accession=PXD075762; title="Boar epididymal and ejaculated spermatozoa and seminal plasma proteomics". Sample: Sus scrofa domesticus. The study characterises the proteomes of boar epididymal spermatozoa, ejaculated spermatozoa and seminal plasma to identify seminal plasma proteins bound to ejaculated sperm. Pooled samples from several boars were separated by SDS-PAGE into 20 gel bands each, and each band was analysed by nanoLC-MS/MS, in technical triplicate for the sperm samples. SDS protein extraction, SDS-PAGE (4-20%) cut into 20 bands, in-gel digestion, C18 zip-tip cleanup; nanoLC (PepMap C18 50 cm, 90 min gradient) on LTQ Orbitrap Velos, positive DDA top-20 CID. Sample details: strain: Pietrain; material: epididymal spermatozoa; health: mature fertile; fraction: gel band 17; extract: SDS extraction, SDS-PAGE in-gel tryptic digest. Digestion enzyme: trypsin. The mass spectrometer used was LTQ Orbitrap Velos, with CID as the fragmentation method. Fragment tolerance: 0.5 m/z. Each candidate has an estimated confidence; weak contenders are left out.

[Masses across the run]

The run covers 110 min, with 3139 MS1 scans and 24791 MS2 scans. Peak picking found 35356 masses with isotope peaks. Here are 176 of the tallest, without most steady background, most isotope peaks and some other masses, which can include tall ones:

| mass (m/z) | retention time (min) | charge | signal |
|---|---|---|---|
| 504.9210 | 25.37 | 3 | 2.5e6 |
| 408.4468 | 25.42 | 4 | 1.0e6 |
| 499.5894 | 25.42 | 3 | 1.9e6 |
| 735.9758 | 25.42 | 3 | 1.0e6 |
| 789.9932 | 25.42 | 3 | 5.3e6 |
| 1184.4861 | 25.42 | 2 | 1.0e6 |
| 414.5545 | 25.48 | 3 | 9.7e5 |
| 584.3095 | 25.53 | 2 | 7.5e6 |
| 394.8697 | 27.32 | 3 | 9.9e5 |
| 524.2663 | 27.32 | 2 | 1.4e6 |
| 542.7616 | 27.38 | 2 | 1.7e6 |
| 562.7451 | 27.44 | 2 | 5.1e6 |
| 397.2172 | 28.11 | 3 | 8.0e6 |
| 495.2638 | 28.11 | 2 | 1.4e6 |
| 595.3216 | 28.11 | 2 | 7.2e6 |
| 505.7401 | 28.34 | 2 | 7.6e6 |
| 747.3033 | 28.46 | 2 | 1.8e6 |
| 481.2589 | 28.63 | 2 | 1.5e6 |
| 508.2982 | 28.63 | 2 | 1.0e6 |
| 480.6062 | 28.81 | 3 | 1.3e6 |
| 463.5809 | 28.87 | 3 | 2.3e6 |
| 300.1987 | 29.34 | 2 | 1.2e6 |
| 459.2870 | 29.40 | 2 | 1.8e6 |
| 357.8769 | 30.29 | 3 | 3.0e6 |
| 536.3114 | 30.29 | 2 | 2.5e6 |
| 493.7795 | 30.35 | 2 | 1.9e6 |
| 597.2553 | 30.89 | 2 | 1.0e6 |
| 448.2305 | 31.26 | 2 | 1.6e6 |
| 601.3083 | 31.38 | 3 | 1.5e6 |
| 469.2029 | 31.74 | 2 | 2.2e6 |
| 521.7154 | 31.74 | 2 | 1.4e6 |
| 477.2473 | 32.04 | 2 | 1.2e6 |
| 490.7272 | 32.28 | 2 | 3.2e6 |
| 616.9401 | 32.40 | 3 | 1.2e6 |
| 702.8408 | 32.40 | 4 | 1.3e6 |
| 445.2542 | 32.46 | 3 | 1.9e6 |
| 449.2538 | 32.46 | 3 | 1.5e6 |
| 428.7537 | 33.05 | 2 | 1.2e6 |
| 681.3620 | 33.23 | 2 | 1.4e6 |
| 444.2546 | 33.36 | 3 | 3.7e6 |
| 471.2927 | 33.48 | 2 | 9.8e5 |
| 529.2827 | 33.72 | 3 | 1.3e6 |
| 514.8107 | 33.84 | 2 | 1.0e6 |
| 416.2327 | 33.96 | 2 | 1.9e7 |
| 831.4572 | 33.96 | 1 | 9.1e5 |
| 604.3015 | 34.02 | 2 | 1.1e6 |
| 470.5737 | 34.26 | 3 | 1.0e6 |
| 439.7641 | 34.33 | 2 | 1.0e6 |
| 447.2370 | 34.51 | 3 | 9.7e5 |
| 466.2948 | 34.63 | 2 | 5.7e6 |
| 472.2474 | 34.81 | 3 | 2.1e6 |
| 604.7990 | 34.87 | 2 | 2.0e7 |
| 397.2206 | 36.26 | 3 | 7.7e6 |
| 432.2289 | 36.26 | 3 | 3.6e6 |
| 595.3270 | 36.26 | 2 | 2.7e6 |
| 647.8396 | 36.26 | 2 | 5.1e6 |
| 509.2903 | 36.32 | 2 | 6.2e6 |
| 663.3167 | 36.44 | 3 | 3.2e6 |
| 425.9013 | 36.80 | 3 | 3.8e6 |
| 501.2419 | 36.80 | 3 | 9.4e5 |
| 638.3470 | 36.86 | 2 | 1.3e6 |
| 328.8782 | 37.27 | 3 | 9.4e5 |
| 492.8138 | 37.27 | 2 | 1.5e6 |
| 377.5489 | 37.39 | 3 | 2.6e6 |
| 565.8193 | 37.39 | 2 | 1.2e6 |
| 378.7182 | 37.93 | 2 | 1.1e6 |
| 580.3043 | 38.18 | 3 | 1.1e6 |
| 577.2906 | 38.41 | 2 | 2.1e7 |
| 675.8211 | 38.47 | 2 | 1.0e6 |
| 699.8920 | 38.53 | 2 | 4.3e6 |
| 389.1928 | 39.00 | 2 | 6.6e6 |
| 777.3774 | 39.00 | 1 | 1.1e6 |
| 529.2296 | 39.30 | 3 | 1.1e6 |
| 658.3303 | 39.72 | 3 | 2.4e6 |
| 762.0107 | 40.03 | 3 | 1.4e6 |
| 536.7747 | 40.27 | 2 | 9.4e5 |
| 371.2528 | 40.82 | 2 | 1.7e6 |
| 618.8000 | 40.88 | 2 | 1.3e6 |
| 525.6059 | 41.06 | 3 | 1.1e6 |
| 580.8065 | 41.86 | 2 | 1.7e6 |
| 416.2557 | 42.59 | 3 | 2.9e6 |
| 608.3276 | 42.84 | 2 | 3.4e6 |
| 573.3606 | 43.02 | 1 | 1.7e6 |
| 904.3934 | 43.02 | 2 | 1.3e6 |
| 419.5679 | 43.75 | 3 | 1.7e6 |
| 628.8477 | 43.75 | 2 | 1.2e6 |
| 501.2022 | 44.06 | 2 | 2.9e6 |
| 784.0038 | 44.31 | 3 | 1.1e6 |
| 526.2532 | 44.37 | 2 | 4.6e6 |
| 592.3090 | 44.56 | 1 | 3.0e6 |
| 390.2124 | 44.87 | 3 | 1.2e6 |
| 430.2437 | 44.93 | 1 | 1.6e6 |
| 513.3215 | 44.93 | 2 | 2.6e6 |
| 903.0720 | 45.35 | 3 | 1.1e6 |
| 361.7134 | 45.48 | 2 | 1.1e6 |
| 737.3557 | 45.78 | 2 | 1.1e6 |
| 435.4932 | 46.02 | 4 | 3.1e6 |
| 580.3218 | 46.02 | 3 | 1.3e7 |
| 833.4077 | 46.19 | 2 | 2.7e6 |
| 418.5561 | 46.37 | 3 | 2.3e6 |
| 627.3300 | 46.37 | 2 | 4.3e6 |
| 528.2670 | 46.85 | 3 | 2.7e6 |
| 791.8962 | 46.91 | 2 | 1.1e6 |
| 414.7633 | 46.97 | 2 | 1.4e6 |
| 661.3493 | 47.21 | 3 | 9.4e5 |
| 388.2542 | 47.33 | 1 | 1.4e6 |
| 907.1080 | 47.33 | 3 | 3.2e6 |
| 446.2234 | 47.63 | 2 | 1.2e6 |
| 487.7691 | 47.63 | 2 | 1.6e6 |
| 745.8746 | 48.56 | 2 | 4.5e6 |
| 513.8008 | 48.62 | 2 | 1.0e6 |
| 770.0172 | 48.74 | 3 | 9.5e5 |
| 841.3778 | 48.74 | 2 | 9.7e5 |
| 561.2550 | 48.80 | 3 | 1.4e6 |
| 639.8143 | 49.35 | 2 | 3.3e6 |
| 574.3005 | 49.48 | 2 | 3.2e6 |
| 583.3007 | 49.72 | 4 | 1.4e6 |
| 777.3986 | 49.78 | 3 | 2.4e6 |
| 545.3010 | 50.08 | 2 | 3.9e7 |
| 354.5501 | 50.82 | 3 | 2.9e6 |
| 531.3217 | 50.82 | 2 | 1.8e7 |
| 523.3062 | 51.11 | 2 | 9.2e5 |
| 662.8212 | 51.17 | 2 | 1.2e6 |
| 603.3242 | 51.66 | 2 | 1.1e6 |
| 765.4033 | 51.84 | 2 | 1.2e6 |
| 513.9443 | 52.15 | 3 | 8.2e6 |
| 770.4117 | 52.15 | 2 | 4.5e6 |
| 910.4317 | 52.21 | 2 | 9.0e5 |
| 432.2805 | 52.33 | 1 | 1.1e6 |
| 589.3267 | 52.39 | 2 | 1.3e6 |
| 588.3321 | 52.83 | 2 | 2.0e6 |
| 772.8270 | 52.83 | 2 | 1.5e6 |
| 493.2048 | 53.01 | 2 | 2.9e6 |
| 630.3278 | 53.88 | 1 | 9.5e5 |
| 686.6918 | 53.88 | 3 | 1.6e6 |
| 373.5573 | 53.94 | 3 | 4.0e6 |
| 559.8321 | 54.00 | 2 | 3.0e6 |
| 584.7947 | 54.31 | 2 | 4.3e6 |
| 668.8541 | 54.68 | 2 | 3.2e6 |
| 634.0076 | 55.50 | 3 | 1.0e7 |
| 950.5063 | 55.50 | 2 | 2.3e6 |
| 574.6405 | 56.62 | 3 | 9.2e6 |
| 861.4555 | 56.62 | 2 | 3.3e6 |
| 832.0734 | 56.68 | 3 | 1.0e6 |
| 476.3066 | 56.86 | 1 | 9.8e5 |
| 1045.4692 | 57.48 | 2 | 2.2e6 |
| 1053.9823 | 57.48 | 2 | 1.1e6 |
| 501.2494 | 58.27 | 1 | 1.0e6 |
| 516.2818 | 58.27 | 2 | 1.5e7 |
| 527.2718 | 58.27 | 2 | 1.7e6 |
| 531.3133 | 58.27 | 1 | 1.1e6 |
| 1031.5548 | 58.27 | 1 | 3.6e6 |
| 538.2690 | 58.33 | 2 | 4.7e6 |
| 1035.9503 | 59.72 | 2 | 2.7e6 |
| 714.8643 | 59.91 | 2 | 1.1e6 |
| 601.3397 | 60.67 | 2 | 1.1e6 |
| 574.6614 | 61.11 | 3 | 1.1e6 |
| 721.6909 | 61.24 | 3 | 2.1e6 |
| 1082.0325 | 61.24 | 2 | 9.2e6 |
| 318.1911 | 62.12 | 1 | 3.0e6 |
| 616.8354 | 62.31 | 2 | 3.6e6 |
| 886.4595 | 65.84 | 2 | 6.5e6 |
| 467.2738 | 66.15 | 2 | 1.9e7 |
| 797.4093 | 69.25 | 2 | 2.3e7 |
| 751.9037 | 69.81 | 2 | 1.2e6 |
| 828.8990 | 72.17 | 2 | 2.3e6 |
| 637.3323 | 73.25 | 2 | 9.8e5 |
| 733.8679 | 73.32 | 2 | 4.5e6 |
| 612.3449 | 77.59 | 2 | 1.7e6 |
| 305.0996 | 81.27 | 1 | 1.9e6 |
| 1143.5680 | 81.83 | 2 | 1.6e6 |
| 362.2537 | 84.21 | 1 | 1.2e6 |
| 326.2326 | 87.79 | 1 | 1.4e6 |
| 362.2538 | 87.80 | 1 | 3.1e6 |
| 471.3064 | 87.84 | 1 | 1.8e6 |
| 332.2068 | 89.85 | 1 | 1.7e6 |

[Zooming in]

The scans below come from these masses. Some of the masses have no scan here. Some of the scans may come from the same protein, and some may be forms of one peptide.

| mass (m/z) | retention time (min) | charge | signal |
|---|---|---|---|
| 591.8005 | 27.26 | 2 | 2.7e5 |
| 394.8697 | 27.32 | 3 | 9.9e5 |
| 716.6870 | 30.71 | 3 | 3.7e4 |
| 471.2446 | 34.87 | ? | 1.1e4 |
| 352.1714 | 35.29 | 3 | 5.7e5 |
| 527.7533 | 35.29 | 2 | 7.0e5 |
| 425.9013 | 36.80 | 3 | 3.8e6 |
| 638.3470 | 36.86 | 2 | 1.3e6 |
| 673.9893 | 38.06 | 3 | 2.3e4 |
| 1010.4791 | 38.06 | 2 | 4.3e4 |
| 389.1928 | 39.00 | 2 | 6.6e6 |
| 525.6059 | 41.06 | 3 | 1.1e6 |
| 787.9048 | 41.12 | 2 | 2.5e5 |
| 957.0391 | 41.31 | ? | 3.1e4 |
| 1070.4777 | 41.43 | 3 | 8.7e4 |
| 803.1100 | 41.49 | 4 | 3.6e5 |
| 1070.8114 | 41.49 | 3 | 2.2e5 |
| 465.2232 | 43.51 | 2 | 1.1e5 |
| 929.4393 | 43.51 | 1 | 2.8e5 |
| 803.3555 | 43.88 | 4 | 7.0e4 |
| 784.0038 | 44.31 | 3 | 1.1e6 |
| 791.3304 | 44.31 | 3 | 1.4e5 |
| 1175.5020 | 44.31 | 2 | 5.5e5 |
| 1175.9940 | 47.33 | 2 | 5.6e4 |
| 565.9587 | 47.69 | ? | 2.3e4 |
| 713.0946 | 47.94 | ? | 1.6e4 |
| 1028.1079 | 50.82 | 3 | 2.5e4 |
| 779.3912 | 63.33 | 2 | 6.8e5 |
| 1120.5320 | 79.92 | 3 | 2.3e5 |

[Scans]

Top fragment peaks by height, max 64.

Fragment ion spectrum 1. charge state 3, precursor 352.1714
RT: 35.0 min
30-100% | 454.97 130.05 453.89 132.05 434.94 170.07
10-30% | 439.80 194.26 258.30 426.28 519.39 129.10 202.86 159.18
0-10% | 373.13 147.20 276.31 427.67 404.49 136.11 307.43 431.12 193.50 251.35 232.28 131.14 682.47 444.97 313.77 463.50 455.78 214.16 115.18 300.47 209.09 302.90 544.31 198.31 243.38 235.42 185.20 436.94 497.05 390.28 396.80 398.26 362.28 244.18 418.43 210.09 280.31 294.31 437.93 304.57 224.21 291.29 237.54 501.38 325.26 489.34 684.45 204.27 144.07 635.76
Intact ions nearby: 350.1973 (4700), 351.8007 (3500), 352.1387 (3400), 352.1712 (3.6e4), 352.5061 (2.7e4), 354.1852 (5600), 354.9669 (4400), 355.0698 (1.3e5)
Peak assignments: y1-H2O = 129.10 | imm Y = 136.11 | y1 = 147.20 | imm W = 159.18 | y3++ = 202.86 | y2-H2O = 258.30 | y2 = 276.31 | b2 = 373.13 | y3 = 404.49 | y6++ = 434.94 | b6++ = 454.97 | y4 = 519.39 | y5 = 682.47
ID: WWYDKEK (99%)
From: BPTI/Kunitz inhibitor domain-containing protein (A0A8D0XGH9)

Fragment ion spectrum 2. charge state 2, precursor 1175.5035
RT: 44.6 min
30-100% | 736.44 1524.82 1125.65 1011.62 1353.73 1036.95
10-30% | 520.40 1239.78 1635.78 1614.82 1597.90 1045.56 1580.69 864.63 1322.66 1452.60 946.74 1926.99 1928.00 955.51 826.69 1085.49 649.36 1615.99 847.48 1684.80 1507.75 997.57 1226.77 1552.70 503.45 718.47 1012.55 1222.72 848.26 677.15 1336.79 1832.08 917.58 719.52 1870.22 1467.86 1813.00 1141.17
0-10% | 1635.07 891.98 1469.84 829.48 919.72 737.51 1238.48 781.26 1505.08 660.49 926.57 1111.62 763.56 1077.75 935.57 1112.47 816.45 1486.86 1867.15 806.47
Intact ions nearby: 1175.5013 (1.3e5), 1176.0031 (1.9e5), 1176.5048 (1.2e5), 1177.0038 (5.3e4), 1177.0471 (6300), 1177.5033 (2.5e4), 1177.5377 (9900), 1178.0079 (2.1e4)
Peak assignments: y4-NH3 = 503.45 | y4 or b5-H2O = 520.40 | y5 = 649.36 | y6-H2O = 718.47 | y6 = 736.44 | y6 isotope = 737.51 | y7-NH3 = 847.48 | y7 = 864.63 | y16++ = 935.57 | b9 = 997.57 | y8 = 1011.62 | y8 isotope = 1012.55 | y18++ = 1045.56 | b10 = 1111.62 | y9 = 1125.65 | y10 = 1239.78 | b12-NH3 = 1322.66 | y11 = 1353.73 | y12 = 1467.86 | b13 = 1486.86 | y13-NH3 = 1507.75 | y13 = 1524.82 | b14 = 1614.82 | b14 isotope = 1615.99 | y14-NH3 = 1635.78 | b15-NH3 = 1684.80 | y15 or b16-H2O = 1813.00 | y17 = 1926.99 | y17 isotope = 1928.00
ID: FIYGGC[+57.0215]QGNNNNFQSENVC[+57.0215]K (99%)
From: BPTI/Kunitz inhibitor domain-containing protein (A0A8D0XGH9)

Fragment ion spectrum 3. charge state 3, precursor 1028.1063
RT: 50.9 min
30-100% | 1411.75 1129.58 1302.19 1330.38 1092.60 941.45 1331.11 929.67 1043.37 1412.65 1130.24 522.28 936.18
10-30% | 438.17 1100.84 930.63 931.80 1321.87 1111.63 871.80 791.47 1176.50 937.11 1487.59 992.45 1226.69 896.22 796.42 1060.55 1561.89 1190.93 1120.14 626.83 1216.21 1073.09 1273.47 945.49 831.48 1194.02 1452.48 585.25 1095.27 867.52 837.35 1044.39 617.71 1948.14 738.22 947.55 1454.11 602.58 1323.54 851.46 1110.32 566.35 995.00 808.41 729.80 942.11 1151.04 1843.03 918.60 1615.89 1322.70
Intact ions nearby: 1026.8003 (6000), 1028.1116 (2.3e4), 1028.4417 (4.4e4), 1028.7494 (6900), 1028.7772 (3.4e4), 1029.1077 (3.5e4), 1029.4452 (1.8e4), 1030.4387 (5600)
Peak assignments: y4 = 522.28 | b14++ or b7-H2O = 808.41 | y14++ = 871.80 | y15++ = 929.67 | y24+++ = 941.45 | y17++ = 1043.37 | y18++ = 1100.84 | b10 = 1111.63 | y19-H2O++ = 1120.14 | y21++ = 1273.47 | b12-NH3 = 1323.54 | y23++ = 1330.38 | y24++ = 1411.75 | b13 = 1487.59 | b14 = 1615.89
ID: FIYGGC[+57.0215]QGNNNN[+0.9840]FQSENVC[+57.0215]KDIC[+57.0215]SQK (30%); alternatively FIYGGC[+57.0215]QGNNN[+0.9840]NFQSENVC[+57.0215]KDIC[+57.0215]SQK (20%); alternatively FIYGGC[+57.0215]QGNN[+0.9840]NNFQSENVC[+57.0215]KDIC[+57.0215]SQK (15%); alternatively FIYGGC[+57.0215]QGN[+0.9840]NNNFQSENVC[+57.0215]KDIC[+57.0215]SQK (10%); alternatively anything else (25%)
Localization is not certain.
From: BPTI/Kunitz inhibitor domain-containing protein (A0A8D0XGH9), if the peptide is right

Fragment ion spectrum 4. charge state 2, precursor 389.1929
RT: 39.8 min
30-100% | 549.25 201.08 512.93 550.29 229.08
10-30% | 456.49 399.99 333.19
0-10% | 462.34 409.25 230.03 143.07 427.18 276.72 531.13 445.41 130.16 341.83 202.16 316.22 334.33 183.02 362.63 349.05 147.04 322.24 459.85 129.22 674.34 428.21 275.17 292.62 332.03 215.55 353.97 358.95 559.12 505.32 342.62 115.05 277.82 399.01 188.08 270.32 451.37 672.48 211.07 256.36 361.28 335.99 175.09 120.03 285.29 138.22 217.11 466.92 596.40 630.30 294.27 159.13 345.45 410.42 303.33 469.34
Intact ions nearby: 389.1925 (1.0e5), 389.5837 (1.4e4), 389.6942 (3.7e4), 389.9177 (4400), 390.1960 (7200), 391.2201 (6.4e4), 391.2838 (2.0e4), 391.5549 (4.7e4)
Peak assignments: y1 = 175.09 | a2 = 201.08 | b2-H2O = 211.07 | b2 = 229.08 | y3 = 333.19 | b4-H2O = 427.18 | y4 = 462.34 | y5 = 549.25 | y5 isotope = 550.29
ID: LDSEASR (45%); alternatively EVSTEGR (10%); alternatively EVSESAR (5%); alternatively anything else (40%)
Different peptides fit this precursor.

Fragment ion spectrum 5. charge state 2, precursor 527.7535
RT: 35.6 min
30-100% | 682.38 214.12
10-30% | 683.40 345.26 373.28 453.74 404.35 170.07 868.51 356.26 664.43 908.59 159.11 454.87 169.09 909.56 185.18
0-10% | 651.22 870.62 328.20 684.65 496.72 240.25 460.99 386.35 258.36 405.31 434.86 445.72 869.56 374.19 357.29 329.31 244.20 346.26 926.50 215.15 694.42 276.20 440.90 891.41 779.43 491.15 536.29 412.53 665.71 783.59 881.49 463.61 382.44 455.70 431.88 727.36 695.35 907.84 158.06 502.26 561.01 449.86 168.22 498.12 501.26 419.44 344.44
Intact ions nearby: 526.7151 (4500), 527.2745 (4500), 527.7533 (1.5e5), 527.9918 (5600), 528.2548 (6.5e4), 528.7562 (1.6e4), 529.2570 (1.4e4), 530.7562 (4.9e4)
The same neutral mass as scan 1, in a different charge state. The peaks in common include scan 1's b2, y2, y3 and y5.
Peak assignments: y2 = 276.20 | a2 = 345.26 | b2-NH3 = 356.26 | b2 = 373.28 | b2 isotope = 374.19 | y3-H2O = 386.35 | y3 = 404.35 | y4-H2O = 501.26 | b3 = 536.29 | b4 = 651.22 | y5-H2O = 664.43 | y5 = 682.38 | y5 isotope = 683.40 | b5 = 779.43 | y6 = 868.51 | y6 isotope = 869.56 | b6-NH3 = 891.41 | b6 = 908.59
ID: WWYDKEK (99%)
From: BPTI/Kunitz inhibitor domain-containing protein (A0A8D0XGH9)

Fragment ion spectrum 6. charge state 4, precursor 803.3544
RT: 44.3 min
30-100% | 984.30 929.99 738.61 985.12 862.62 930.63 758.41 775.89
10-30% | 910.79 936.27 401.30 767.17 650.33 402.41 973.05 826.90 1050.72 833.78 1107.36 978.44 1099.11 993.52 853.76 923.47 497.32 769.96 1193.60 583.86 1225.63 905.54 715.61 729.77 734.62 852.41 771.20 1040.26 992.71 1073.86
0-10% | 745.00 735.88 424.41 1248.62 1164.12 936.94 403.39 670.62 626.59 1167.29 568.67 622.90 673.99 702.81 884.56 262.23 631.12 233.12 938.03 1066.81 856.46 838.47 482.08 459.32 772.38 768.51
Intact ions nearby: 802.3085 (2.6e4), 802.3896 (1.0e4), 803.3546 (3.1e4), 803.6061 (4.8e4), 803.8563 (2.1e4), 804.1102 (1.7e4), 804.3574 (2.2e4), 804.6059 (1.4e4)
Peak assignments: a2 = 233.12 | b3 = 424.41 | y9++ = 583.86 | y5 = 650.33 | y18+++ = 738.61 | y21+++ = 838.47 | y14++ = 862.62 | y24+++ = 929.99 | y15++ = 936.27 | y25+++ = 984.30 | y16++ = 993.52 | y17++ = 1050.72 | y18++ = 1107.36 | b20++ = 1167.29 | b11 = 1225.63
ID: FIYGGC[+57.0215]QGNNNN[+0.9840]FQSENVC[+57.0215]KDIC[+57.0215]SQKK (30%); alternatively FIYGGC[+57.0215]QGNNNNFQSEN[+0.9840]VC[+57.0215]KDIC[+57.0215]SQKK (25%); alternatively FIYGGC[+57.0215]QGNNNNFQ[+0.9840]SENVC[+57.0215]KDIC[+57.0215]SQKK (20%); alternatively FIYGGC[+57.0215]QGNNN[+0.9840]NFQSENVC[+57.0215]KDIC[+57.0215]SQKK (5%); alternatively anything else (20%)
Localization is not certain.
From: BPTI/Kunitz inhibitor domain-containing protein (A0A8D0XGH9), if the peptide is right

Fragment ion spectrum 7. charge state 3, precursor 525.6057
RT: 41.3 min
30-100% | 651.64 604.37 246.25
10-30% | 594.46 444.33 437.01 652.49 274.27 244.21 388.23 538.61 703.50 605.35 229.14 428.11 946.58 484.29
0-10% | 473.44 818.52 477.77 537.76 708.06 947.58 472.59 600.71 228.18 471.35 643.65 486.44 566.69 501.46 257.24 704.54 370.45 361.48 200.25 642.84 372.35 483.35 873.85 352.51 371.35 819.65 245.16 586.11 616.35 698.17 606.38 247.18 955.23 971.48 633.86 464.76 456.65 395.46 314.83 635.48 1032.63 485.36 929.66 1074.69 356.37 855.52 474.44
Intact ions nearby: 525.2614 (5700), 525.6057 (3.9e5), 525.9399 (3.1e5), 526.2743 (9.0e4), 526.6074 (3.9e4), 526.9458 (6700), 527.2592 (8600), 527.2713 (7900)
Peak assignments: y2 = 244.21 | a2 = 246.25 | b2 = 274.27 | y6++ = 352.51 | b3 = 388.23 | b7++ = 437.01 | y4 = 444.33 | b4-H2O = 483.35 | b4-NH3 = 484.29 | b4-NH3 isotope = 485.36 | b8++ = 486.44 | b4 = 501.46 | y9++ = 537.76 | y10++ = 594.46 | y5 = 604.37 | y5 isotope = 605.35 | y11++ = 651.64 | y6 = 703.50 | y6 isotope = 704.54 | y12++ = 708.06 | y7 = 818.52 | y7 isotope = 819.65 | b7-NH3 = 855.52 | y8 = 946.58 | y9 = 1074.69
ID: C[+57.0215]LNIKQDVC[+57.0215]SLPK (99%)
From: BPTI/Kunitz inhibitor domain-containing protein (A0A8D0XGH9)

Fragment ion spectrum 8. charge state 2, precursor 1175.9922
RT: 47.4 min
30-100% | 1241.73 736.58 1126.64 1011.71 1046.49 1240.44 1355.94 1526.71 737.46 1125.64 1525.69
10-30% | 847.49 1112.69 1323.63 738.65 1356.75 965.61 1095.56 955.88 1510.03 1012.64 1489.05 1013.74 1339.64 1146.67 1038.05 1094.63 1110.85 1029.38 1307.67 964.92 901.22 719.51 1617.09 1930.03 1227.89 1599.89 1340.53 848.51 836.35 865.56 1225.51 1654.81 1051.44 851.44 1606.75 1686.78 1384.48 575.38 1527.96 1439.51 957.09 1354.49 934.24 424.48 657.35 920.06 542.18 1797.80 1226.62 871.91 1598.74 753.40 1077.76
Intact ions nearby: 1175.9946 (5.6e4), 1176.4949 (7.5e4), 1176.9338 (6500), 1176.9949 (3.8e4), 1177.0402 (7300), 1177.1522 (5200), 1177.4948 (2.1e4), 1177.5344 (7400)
Peak assignments: b3 = 424.48 | y6-NH3 = 719.51 | y6 = 736.58 | y6 isotope = 737.46 | y7-NH3 = 847.49 | y7-NH3 isotope = 848.51 | b8-H2O = 865.56 | y8 = 1011.71 | y8 isotope = 1012.64 | b10-NH3 = 1094.63 | y9 = 1126.64 | b11 = 1225.51 | b11 isotope = 1226.62 | y10 = 1240.44 | b12-NH3 = 1323.63 | y11 = 1354.49 | y13 = 1525.69 | b14-NH3 = 1598.74
ID: FIYGGC[+57.0215]QGNNNN[+0.9840]FQSENVC[+57.0215]K (35%); alternatively FIYGGC[+57.0215]QGNNNNFQSEN[+0.9840]VC[+57.0215]K (15%); alternatively FIYGGC[+57.0215]QGNNN[+0.9840]NFQSENVC[+57.0215]K (15%); alternatively FIYGGC[+57.0215]QGNNNNFQ[+0.9840]SENVC[+57.0215]K (15%); alternatively anything else (20%)
Localization is not certain.
From: BPTI/Kunitz inhibitor domain-containing protein (A0A8D0XGH9), if the peptide is right

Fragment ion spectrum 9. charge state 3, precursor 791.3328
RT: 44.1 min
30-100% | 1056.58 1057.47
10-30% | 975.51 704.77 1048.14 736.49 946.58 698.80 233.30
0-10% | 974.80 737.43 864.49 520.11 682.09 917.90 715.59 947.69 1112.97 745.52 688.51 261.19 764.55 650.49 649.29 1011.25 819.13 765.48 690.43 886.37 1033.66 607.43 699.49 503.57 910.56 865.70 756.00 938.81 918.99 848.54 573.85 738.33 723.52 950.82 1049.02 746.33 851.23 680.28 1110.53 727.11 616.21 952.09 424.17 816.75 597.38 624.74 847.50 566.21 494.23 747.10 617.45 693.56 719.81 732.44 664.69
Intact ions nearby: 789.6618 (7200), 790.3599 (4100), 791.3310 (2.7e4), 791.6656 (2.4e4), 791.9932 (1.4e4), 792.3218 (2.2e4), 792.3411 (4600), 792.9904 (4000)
Against scan 2, the neutral mass is about 21.98 Da heavier. Moved by the same mass, divided by the ion's charge: scan 2's y7 to 886.37, y16++ to 946.58, y18++ to 1056.58.
Peak assignments: a2 = 233.30 | b2 = 261.19 | b3 = 424.17 | y11++ = 688.51 | y12-H2O++ = 736.49 | y12++ = 745.52 | y7 = 886.37 | y16++ = 946.58 | y17++ or b17-H2O++ = 974.80 | y18++ = 1056.58 | y19++ = 1112.97
ID: FIYGGC[+57.0215]QGNNNNFQSENVC[+57.0215]K with a sodium ion in place of a proton (+21.982 Da); the site is not settled (90%)
From: BPTI/Kunitz inhibitor domain-containing protein (A0A8D0XGH9)

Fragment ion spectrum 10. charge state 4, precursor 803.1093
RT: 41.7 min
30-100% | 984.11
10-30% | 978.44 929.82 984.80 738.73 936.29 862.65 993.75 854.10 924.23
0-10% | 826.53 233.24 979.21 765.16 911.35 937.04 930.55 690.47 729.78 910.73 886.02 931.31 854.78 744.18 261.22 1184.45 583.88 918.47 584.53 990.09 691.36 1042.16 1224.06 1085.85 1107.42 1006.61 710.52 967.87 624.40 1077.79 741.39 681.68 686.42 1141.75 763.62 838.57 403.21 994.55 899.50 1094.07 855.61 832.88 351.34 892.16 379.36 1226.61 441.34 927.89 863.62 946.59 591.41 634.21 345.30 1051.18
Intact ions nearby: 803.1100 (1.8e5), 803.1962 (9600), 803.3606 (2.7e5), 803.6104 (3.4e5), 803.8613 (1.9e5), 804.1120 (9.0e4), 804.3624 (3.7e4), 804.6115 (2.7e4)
Peak assignments: a2 = 233.24 | b2 = 261.22 | y3 = 403.21 | y18+++ = 738.73 | b7 = 826.53 | y14++ = 862.65 | y24+++ = 929.82 | y15++ = 936.29 | y25+++ or y16-H2O++ = 984.11 | y8 = 1006.61 | b21++ = 1224.06
ID: FIYGGC[+57.0215]QGNNNNFQSENVC[+57.0215]KDIC[+57.0215]SQKK (90%)
From: BPTI/Kunitz inhibitor domain-containing protein (A0A8D0XGH9)

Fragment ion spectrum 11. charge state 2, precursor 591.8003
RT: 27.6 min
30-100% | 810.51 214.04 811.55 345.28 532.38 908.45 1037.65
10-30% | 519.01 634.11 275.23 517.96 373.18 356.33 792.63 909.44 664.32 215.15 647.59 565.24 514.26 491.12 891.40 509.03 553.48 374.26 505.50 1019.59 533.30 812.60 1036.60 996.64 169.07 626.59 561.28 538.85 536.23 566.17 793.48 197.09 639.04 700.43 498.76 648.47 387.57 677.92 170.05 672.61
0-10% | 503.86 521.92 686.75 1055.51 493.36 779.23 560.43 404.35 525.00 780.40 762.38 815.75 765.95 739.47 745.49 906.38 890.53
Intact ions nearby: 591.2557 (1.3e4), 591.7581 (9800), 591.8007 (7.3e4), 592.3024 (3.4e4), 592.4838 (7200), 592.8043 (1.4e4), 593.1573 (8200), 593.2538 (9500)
Compared with scan 5, this peptide measures about 128.09 Da heavier. Recurring here: that scan's b2, b3 and b6. Shifted by that mass: scan 5's y2 to 404.35 (y3 here), y3 to 532.38 (y4 here), y5 to 810.51 (y6 here), y6 to 996.64 (y7 here).
Peak assignments: y2 = 275.23 | a2 = 345.28 | b2 = 373.18 | y3 = 404.35 | y7++ = 498.76 | y4 = 532.38 | y4 isotope = 533.30 | b3 = 536.23 | b5-NH3 = 762.38 | y6 = 810.51 | y6 isotope = 811.55 | b6-NH3 = 891.40 | b6 = 908.45 | b6 isotope = 909.44 | y7 = 996.64 | b7 = 1036.60
ID: WWYDKEKK (99%)
From: BPTI/Kunitz inhibitor domain-containing protein (A0A8D0XGH9)

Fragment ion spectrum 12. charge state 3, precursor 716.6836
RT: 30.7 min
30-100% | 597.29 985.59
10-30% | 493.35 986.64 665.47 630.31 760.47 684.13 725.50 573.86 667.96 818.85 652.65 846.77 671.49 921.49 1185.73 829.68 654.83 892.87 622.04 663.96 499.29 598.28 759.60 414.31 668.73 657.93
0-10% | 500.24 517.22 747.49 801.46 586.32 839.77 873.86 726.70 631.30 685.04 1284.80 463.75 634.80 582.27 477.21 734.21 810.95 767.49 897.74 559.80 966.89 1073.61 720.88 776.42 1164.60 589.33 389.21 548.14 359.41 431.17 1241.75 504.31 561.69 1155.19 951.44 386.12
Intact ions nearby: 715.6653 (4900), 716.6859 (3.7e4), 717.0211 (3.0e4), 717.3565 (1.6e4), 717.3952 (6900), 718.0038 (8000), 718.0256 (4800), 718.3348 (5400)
Peak assignments: y3 = 386.12 | y10++ = 493.35 | b5-H2O = 499.29 | b5 = 517.22 | b10++ = 582.27 | y6 = 597.29 | y6 isotope = 598.28 | b11-H2O++ = 622.04 | b6 = 630.31 | b6 isotope = 631.30 | y8 = 725.50 | b14-H2O++ = 767.49 | b8 = 921.49 | y10 = 985.59 | y10 isotope = 986.64
ID: KATSEIYQNQPYGAPGGNPR (99%)
From: Septin 10 (SEPTIN10, A0A8D1SLK7)

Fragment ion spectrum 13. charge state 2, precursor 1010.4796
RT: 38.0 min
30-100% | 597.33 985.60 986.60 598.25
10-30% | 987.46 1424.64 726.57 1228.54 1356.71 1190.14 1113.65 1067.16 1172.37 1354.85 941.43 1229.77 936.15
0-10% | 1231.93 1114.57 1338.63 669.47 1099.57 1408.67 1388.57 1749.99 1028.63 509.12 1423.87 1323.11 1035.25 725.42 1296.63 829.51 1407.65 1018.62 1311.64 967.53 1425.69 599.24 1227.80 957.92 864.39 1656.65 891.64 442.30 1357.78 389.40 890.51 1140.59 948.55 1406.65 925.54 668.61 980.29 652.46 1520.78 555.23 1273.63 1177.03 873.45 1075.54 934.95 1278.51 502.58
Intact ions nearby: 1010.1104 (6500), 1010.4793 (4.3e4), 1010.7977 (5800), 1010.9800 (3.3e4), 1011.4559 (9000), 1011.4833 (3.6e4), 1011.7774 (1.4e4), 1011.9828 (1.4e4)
Relative to scan 12, this peptide measures about 128.08 Da lighter. Recurring here: that scan's y6, y8 and y10. Shifted by that mass: scan 12's b5 to 389.40 (b4 here), b6 to 502.58 (b5 here).
Peak assignments: b4 = 389.40 | b5 = 502.58 | y6 = 597.33 | y6 isotope = 598.25 | y7 = 668.61 | y8 = 725.42 | b8-NH3 = 890.51 | y10-H2O = 967.53 | y10 = 985.60 | b9-NH3 = 1018.62 | y11 = 1113.65 | y12 = 1227.80 | b11-NH3 = 1278.51 | y13-NH3 = 1338.63 | b13-NH3 = 1406.65 | b13 = 1423.87 | b14 = 1520.78
ID: ATSEIYQNQPYGAPGGNPR (99%)
From: Septin 10 (SEPTIN10, A0A8D1SLK7)

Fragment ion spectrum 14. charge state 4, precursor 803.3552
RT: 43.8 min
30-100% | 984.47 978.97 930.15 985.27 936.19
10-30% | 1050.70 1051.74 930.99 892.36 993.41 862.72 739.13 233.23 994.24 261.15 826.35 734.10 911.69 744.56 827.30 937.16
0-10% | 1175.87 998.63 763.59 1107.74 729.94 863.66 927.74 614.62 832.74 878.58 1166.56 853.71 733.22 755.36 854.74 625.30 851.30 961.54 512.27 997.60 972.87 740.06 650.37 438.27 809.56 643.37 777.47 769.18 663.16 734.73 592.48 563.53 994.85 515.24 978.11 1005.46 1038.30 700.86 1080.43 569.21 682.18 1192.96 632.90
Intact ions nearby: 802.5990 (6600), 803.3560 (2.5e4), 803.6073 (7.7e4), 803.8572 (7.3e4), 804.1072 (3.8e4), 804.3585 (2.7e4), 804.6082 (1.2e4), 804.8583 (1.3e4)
Compared with scan 10, this peptide measures about 0.98 Da heavier. Recurring here: scan 10's b2, b7, y14++, y15++ and y24+++.
Peak assignments: a2 = 233.23 | b2 = 261.15 | y5 = 650.37 | y12++ = 755.36 | y6 = 763.59 | b7 = 826.35 | b15++ = 851.30 | y14++ = 862.72 | y7 = 878.58 | y24+++ = 930.15 | y15++ = 936.19 | y25+++ or y16-H2O++ = 984.47 | y16++ = 993.41 | b9 = 997.60 | y17++ = 1050.70 | y18++ = 1107.74 | y9 = 1166.56 | y20++ = 1192.96
ID: FIYGGC[+57.0215]QGNNNNFQSEN[+0.9840]VC[+57.0215]KDIC[+57.0215]SQKK (70%); alternatively FIYGGC[+57.0215]QGNNNN[+0.9840]FQSENVC[+57.0215]KDIC[+57.0215]SQKK (10%); alternatively anything else (20%)
Localization is not certain.
From: BPTI/Kunitz inhibitor domain-containing protein (A0A8D0XGH9), if the peptide is right

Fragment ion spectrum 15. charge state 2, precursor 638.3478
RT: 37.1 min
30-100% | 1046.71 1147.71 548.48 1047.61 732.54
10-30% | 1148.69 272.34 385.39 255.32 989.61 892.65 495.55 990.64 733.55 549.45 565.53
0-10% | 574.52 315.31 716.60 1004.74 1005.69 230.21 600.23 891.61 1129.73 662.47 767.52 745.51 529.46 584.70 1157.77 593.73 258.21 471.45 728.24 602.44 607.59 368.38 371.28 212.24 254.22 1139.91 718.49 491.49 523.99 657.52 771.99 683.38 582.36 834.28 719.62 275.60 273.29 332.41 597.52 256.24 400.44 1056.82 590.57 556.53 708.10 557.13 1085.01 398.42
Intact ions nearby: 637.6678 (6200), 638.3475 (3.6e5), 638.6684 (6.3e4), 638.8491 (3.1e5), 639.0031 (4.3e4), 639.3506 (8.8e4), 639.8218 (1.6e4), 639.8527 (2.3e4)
Peak assignments: b2-H2O = 212.24 | b2 = 230.21 | y2-H2O = 254.22 | y2-NH3 = 255.32 | y2 = 272.34 | y3-NH3 = 368.38 | y3 = 385.39 | y8++ = 495.55 | y9++ = 523.99 | y4 = 548.48 | y4 isotope = 549.45 | y10-H2O++ = 565.53 | y10++ = 574.52 | y5-NH3 = 602.44 | b6 = 657.52 | y6 = 732.54 | y6 isotope = 733.55 | b8 = 891.61 | y7 = 892.65 | y8 = 989.61 | b9 = 1004.74 | y9 = 1046.71 | y9 isotope = 1047.61 | y10-H2O = 1129.73 | y10 = 1147.71 | y10 isotope = 1148.69
ID: KTGPC[+57.0215]LAYLPR (99%)
From: BPTI/Kunitz inhibitor domain-containing protein (A0A8D0XGH9)

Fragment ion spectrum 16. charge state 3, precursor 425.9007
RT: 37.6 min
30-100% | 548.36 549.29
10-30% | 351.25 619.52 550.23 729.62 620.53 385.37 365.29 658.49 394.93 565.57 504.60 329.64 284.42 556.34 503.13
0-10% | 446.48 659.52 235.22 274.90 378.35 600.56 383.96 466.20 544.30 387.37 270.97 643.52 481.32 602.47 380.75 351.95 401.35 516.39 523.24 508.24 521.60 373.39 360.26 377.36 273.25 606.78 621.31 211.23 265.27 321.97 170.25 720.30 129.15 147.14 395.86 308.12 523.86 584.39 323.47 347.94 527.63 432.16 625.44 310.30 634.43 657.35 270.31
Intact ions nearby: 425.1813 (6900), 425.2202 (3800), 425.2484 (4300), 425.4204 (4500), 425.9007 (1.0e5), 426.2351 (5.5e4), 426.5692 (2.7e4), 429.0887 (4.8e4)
The same neutral mass as scan 15, in a different charge state and at about the same time. Shared peaks include scan 15's b6, y3, y4 and y9++.
Peak assignments: b6++ = 329.64 | y3 = 385.37 | b8++ = 446.48 | b9++ = 503.13 | y9++ = 523.86 | b5 = 544.30 | y4 = 548.36 | y10-H2O++ = 565.57 | y5 = 619.52 | b6 = 657.35
ID: KTGPC[+57.0215]LAYLPR (98%)
From: BPTI/Kunitz inhibitor domain-containing protein (A0A8D0XGH9)

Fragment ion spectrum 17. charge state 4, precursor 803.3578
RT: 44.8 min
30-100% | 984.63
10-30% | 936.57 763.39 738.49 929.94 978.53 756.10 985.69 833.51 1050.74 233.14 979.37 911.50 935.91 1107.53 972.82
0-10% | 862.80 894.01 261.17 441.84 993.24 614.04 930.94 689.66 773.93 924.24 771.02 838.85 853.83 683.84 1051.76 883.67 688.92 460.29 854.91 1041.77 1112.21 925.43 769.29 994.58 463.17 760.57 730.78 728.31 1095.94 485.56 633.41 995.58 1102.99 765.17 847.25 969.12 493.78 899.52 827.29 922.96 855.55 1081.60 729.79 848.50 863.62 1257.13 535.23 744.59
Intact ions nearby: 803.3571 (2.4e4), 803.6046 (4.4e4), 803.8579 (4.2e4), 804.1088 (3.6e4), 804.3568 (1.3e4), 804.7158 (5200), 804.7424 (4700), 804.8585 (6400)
Peak assignments: a2 = 233.14 | b2 = 261.17 | b4-H2O = 463.17 | y6 = 763.39 | y14++ = 862.80 | y24+++ = 929.94 | y15++ = 936.57 | y16++ = 993.24 | y17++ = 1050.74 | b19++ = 1102.99 | y18++ = 1107.53 | y21++ = 1257.13
ID: FIYGGC[+57.0215]QGNNNNFQSEN[+0.9840]VC[+57.0215]KDIC[+57.0215]SQKK (25%); alternatively FIYGGC[+57.0215]QGNNN[+0.9840]NFQSENVC[+57.0215]KDIC[+57.0215]SQKK (20%); alternatively FIYGGC[+57.0215]QGNN[+0.9840]NNFQSENVC[+57.0215]KDIC[+57.0215]SQKK (15%); alternatively FIYGGC[+57.0215]QGNNNN[+0.9840]FQSENVC[+57.0215]KDIC[+57.0215]SQKK (15%); alternatively anything else (25%)
Localization is not certain.
From: BPTI/Kunitz inhibitor domain-containing protein (A0A8D0XGH9), if the peptide is right

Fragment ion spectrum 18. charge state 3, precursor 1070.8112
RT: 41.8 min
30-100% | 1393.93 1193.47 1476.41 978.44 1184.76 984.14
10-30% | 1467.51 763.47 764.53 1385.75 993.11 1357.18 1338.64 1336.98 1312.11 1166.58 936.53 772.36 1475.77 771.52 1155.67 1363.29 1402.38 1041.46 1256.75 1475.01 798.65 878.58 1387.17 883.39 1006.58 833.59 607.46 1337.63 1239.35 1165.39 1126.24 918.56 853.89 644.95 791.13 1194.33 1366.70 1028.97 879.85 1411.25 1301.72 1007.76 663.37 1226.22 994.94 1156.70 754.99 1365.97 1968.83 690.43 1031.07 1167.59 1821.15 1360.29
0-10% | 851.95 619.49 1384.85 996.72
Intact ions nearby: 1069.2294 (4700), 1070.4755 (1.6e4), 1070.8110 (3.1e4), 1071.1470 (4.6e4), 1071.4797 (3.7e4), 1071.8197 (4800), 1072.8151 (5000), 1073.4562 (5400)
Peak assignments: y11++ = 690.43 | y12++ = 754.99 | y6 = 763.47 | y13++ = 798.65 | b15++ = 851.95 | y7 = 878.58 | b8 = 883.39 | y25-H2O+++ or y25-NH3+++ = 978.44 | y25+++ or y16-H2O++ = 984.14 | y16++ = 993.11 | y8 = 1006.58 | y8 isotope = 1007.76 | y19-H2O++ = 1155.67 | y9 = 1166.58 | y9 isotope = 1167.59 | y20++ = 1193.47 | y22++ = 1336.98 | y23++ = 1365.97 | y24++ = 1393.93 | y25++ = 1475.77
ID: FIYGGC[+57.0215]QGNNN[+0.9840]NFQSENVC[+57.0215]KDIC[+57.0215]SQKK (30%); alternatively FIYGGC[+57.0215]QGNNNNFQ[+0.9840]SENVC[+57.0215]KDIC[+57.0215]SQKK (20%); alternatively FIYGGC[+57.0215]QGNNNNFQSENVC[+57.0215]KDIC[+57.0215]SQKK isolated at M+1 (10%); alternatively FIYGGC[+57.0215]QGN[+0.9840]NNNFQSENVC[+57.0215]KDIC[+57.0215]SQKK (10%); alternatively anything else (30%)
From: BPTI/Kunitz inhibitor domain-containing protein (A0A8D0XGH9), if the peptide is right

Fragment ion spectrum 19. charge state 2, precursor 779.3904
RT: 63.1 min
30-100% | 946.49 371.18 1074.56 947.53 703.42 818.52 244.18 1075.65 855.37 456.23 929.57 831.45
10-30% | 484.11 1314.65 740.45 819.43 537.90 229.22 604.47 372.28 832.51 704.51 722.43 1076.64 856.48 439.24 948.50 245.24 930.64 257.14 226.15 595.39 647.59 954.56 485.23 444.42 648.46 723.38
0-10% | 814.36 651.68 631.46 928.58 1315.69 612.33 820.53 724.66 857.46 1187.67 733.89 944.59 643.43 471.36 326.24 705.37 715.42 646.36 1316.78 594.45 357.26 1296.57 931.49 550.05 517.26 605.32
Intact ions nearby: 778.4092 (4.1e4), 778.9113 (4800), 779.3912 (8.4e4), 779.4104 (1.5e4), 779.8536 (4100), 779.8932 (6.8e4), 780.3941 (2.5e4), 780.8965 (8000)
Against scan 7, this peptide measures about 17.03 Da lighter. Recurring here: that scan's y4, y5, y6, y7, y8, y9, y9++ and y11++. Shifted by that mass: scan 7's b2 to 257.14, b3 to 371.18, b4 to 484.11.
Peak assignments: y2-H2O = 226.15 | a2 = 229.22 | y2 = 244.18 | b2 = 257.14 | y3 = 357.26 | b3 = 371.18 | b3 isotope = 372.28 | y4 = 444.42 | a4 = 456.23 | b4 = 484.11 | b4 isotope = 485.23 | y9++ = 537.90 | b5-NH3 = 595.39 | y5 = 604.47 | y5 isotope = 605.32 | b5 = 612.33 | y11++ = 651.68 | y6 = 703.42 | y6 isotope = 704.51 | b6-H2O = 722.43 | b6 = 740.45 | y7 = 818.52 | y7 isotope = 819.43 | b7 = 855.37 | b7 isotope = 856.48 | y8-H2O = 928.58 | y8 = 946.49 | y8 isotope = 947.53 | b8 = 954.56 | y9 = 1074.56 | y9 isotope = 1075.65 | y10 = 1187.67 | b11-H2O = 1296.57 | b11 = 1314.65 | b11 isotope = 1315.69
ID: C[+39.9949]LNIKQDVC[+57.0215]SLPK (75%); alternatively anything else (25%)
From: BPTI/Kunitz inhibitor domain-containing protein (A0A8D0XGH9), if the peptide is right

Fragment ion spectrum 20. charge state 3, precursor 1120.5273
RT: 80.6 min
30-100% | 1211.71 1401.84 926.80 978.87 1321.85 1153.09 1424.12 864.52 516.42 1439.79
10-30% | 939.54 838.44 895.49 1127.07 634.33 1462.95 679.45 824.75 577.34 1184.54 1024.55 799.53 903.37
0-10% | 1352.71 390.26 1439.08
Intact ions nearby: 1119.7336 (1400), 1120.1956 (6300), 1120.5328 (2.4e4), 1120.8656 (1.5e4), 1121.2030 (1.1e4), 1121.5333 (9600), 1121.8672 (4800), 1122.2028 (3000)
Peak assignments: no assignments
ID: no reliable match

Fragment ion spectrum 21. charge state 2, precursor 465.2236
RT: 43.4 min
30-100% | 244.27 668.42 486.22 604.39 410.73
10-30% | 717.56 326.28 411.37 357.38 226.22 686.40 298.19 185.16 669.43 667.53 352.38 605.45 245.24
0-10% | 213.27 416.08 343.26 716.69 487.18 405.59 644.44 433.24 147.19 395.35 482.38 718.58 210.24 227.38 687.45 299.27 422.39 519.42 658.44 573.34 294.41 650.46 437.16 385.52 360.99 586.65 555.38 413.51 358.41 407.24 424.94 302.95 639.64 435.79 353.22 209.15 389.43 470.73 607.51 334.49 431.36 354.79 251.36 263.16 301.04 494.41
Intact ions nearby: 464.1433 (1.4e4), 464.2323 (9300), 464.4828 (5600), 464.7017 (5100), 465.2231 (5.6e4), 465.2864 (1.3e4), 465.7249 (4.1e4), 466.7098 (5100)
Against scan 7, this peptide measures about 645.36 Da lighter. The peaks in common include that scan's y2, y5 and y6++.
Peak assignments: y1 = 147.19 | b2-H2O = 209.15 | y2-H2O = 226.22 | y2 = 244.27 | a3 = 298.19 | b3 = 326.28 | y6-H2O++ = 343.26 | y6++ = 352.38 | y3 = 357.38 | y3 isotope = 358.41 | b4 = 486.22 | b4 isotope = 487.18 | b5-H2O = 555.38 | b5 = 573.34 | y5 = 604.39 | y5 isotope = 605.45 | b6-H2O = 668.42 | b6-H2O isotope = 669.43 | b6 = 686.40 | b6 isotope = 687.45
ID: [-17.0265]-QDVC[+57.0215]SLPK (99%)
From: BPTI/Kunitz inhibitor domain-containing protein (A0A8D0XGH9)

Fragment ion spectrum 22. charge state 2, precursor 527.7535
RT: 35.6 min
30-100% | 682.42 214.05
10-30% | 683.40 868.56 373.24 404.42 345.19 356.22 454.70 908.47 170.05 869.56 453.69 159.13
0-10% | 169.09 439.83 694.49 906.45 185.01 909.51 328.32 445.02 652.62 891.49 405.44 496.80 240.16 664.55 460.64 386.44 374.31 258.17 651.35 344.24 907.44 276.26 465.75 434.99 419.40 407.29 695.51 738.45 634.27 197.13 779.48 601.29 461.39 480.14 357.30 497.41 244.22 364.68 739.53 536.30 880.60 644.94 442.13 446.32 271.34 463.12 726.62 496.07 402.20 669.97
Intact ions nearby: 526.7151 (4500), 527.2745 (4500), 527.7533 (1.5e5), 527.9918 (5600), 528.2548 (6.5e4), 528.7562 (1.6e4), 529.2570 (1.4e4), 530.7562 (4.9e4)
The same precursor as scan 5 and at about the same time. The peaks in common include that scan's b3, b4, b5, b6, y2, y3, y5 and y6.
Peak assignments: y2-H2O = 258.17 | y2 = 276.26 | a2 = 345.19 | b2-NH3 = 356.22 | b2-NH3 isotope = 357.30 | b2 = 373.24 | b2 isotope = 374.31 | y3 = 404.42 | y3 isotope = 405.44 | b6++ = 454.70 | b3 = 536.30 | b4 = 651.35 | y5 = 682.42 | y5 isotope = 683.40 | b5 = 779.48 | y6 = 868.56 | y6 isotope = 869.56 | b6-NH3 = 891.49 | b6 = 908.47 | b6 isotope = 909.51
ID: WWYDKEK (99%)
From: BPTI/Kunitz inhibitor domain-containing protein (A0A8D0XGH9)

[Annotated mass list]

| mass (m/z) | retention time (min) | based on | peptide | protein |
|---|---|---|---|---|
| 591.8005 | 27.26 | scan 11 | WWYDKEKK | BPTI/Kunitz inhibitor domain-containing protein (A0A8D0XGH9) |
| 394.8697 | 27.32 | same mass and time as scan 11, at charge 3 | WWYDKEKK | BPTI/Kunitz inhibitor domain-containing protein (A0A8D0XGH9) |
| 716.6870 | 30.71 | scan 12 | KATSEIYQNQPYGAPGGNPR | SEPTIN10 |
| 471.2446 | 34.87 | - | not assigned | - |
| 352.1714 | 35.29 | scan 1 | WWYDKEK | BPTI/Kunitz inhibitor domain-containing protein (A0A8D0XGH9) |
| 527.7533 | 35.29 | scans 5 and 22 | WWYDKEK | BPTI/Kunitz inhibitor domain-containing protein (A0A8D0XGH9) |
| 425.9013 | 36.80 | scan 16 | KTGPC[+57.0215]LAYLPR | BPTI/Kunitz inhibitor domain-containing protein (A0A8D0XGH9) |
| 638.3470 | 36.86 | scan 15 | KTGPC[+57.0215]LAYLPR | BPTI/Kunitz inhibitor domain-containing protein (A0A8D0XGH9) |
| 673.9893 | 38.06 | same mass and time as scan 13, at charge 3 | ATSEIYQNQPYGAPGGNPR | SEPTIN10 |
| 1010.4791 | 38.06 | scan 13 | ATSEIYQNQPYGAPGGNPR | SEPTIN10 |
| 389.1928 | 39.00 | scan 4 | LDSEASR (only a guess) | - |
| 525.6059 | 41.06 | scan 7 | C[+57.0215]LNIKQDVC[+57.0215]SLPK | BPTI/Kunitz inhibitor domain-containing protein (A0A8D0XGH9) |
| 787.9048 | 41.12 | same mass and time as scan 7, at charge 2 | C[+57.0215]LNIKQDVC[+57.0215]SLPK | BPTI/Kunitz inhibitor domain-containing protein (A0A8D0XGH9) |
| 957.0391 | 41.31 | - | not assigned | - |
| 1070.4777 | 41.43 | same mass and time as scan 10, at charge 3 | FIYGGC[+57.0215]QGNNNNFQSENVC[+57.0215]KDIC[+57.0215]SQKK | BPTI/Kunitz inhibitor domain-containing protein (A0A8D0XGH9) |
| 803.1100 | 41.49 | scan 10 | FIYGGC[+57.0215]QGNNNNFQSENVC[+57.0215]KDIC[+57.0215]SQKK | BPTI/Kunitz inhibitor domain-containing protein (A0A8D0XGH9) |
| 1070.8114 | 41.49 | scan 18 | FIYGGC[+57.0215]QGNNN[+0.9840]NFQSENVC[+57.0215]KDIC[+57.0215]SQKK (only a guess) | BPTI/Kunitz inhibitor domain-containing protein (A0A8D0XGH9), if the peptide is right |
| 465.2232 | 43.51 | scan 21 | [-17.0265]-QDVC[+57.0215]SLPK | BPTI/Kunitz inhibitor domain-containing protein (A0A8D0XGH9) |
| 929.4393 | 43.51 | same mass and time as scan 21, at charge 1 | [-17.0265]-QDVC[+57.0215]SLPK | BPTI/Kunitz inhibitor domain-containing protein (A0A8D0XGH9) |
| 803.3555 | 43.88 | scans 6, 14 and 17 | FIYGGC[+57.0215]QGNNNNFQSEN[+0.9840]VC[+57.0215]KDIC[+57.0215]SQKK (uncertain) | BPTI/Kunitz inhibitor domain-containing protein (A0A8D0XGH9), if the peptide is right |
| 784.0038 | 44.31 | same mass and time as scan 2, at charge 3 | FIYGGC[+57.0215]QGNNNNFQSENVC[+57.0215]K | BPTI/Kunitz inhibitor domain-containing protein (A0A8D0XGH9) |
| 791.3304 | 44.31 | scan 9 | FIYGGC[+57.0215]QGNNNNFQSENVC[+57.0215]K with a sodium ion in place of a proton (+21.982 Da) (unlocalised) | BPTI/Kunitz inhibitor domain-containing protein (A0A8D0XGH9) |
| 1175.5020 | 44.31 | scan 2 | FIYGGC[+57.0215]QGNNNNFQSENVC[+57.0215]K | BPTI/Kunitz inhibitor domain-containing protein (A0A8D0XGH9) |
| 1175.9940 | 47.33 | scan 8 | FIYGGC[+57.0215]QGNNNN[+0.9840]FQSENVC[+57.0215]K (only a guess) | BPTI/Kunitz inhibitor domain-containing protein (A0A8D0XGH9), if the peptide is right |
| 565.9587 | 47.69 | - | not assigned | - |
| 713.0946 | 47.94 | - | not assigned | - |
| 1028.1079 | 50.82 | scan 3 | FIYGGC[+57.0215]QGNNNN[+0.9840]FQSENVC[+57.0215]KDIC[+57.0215]SQK (only a guess) | BPTI/Kunitz inhibitor domain-containing protein (A0A8D0XGH9), if the peptide is right |
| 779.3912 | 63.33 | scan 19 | C[+39.9949]LNIKQDVC[+57.0215]SLPK (uncertain) | BPTI/Kunitz inhibitor domain-containing protein (A0A8D0XGH9), if the peptide is right |
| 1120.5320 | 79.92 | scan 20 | not assigned | - |

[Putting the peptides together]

- Scans 1, 2, 5, 7, 9, 10, 11, 15, 16, 21 and 22: 7 peptides of BPTI/Kunitz inhibitor domain-containing protein (A0A8D0XGH9). These scans cover residues 107-138 and 143-169 of its 175 residues. Scans 3, 6, 8, 14, 17, 18 and 19 may belong here too.
- Scans 12 and 13: 2 peptides of Septin 10 (SEPTIN10, A0A8D1SLK7). These scans cover residues 472-491 of its 502 residues.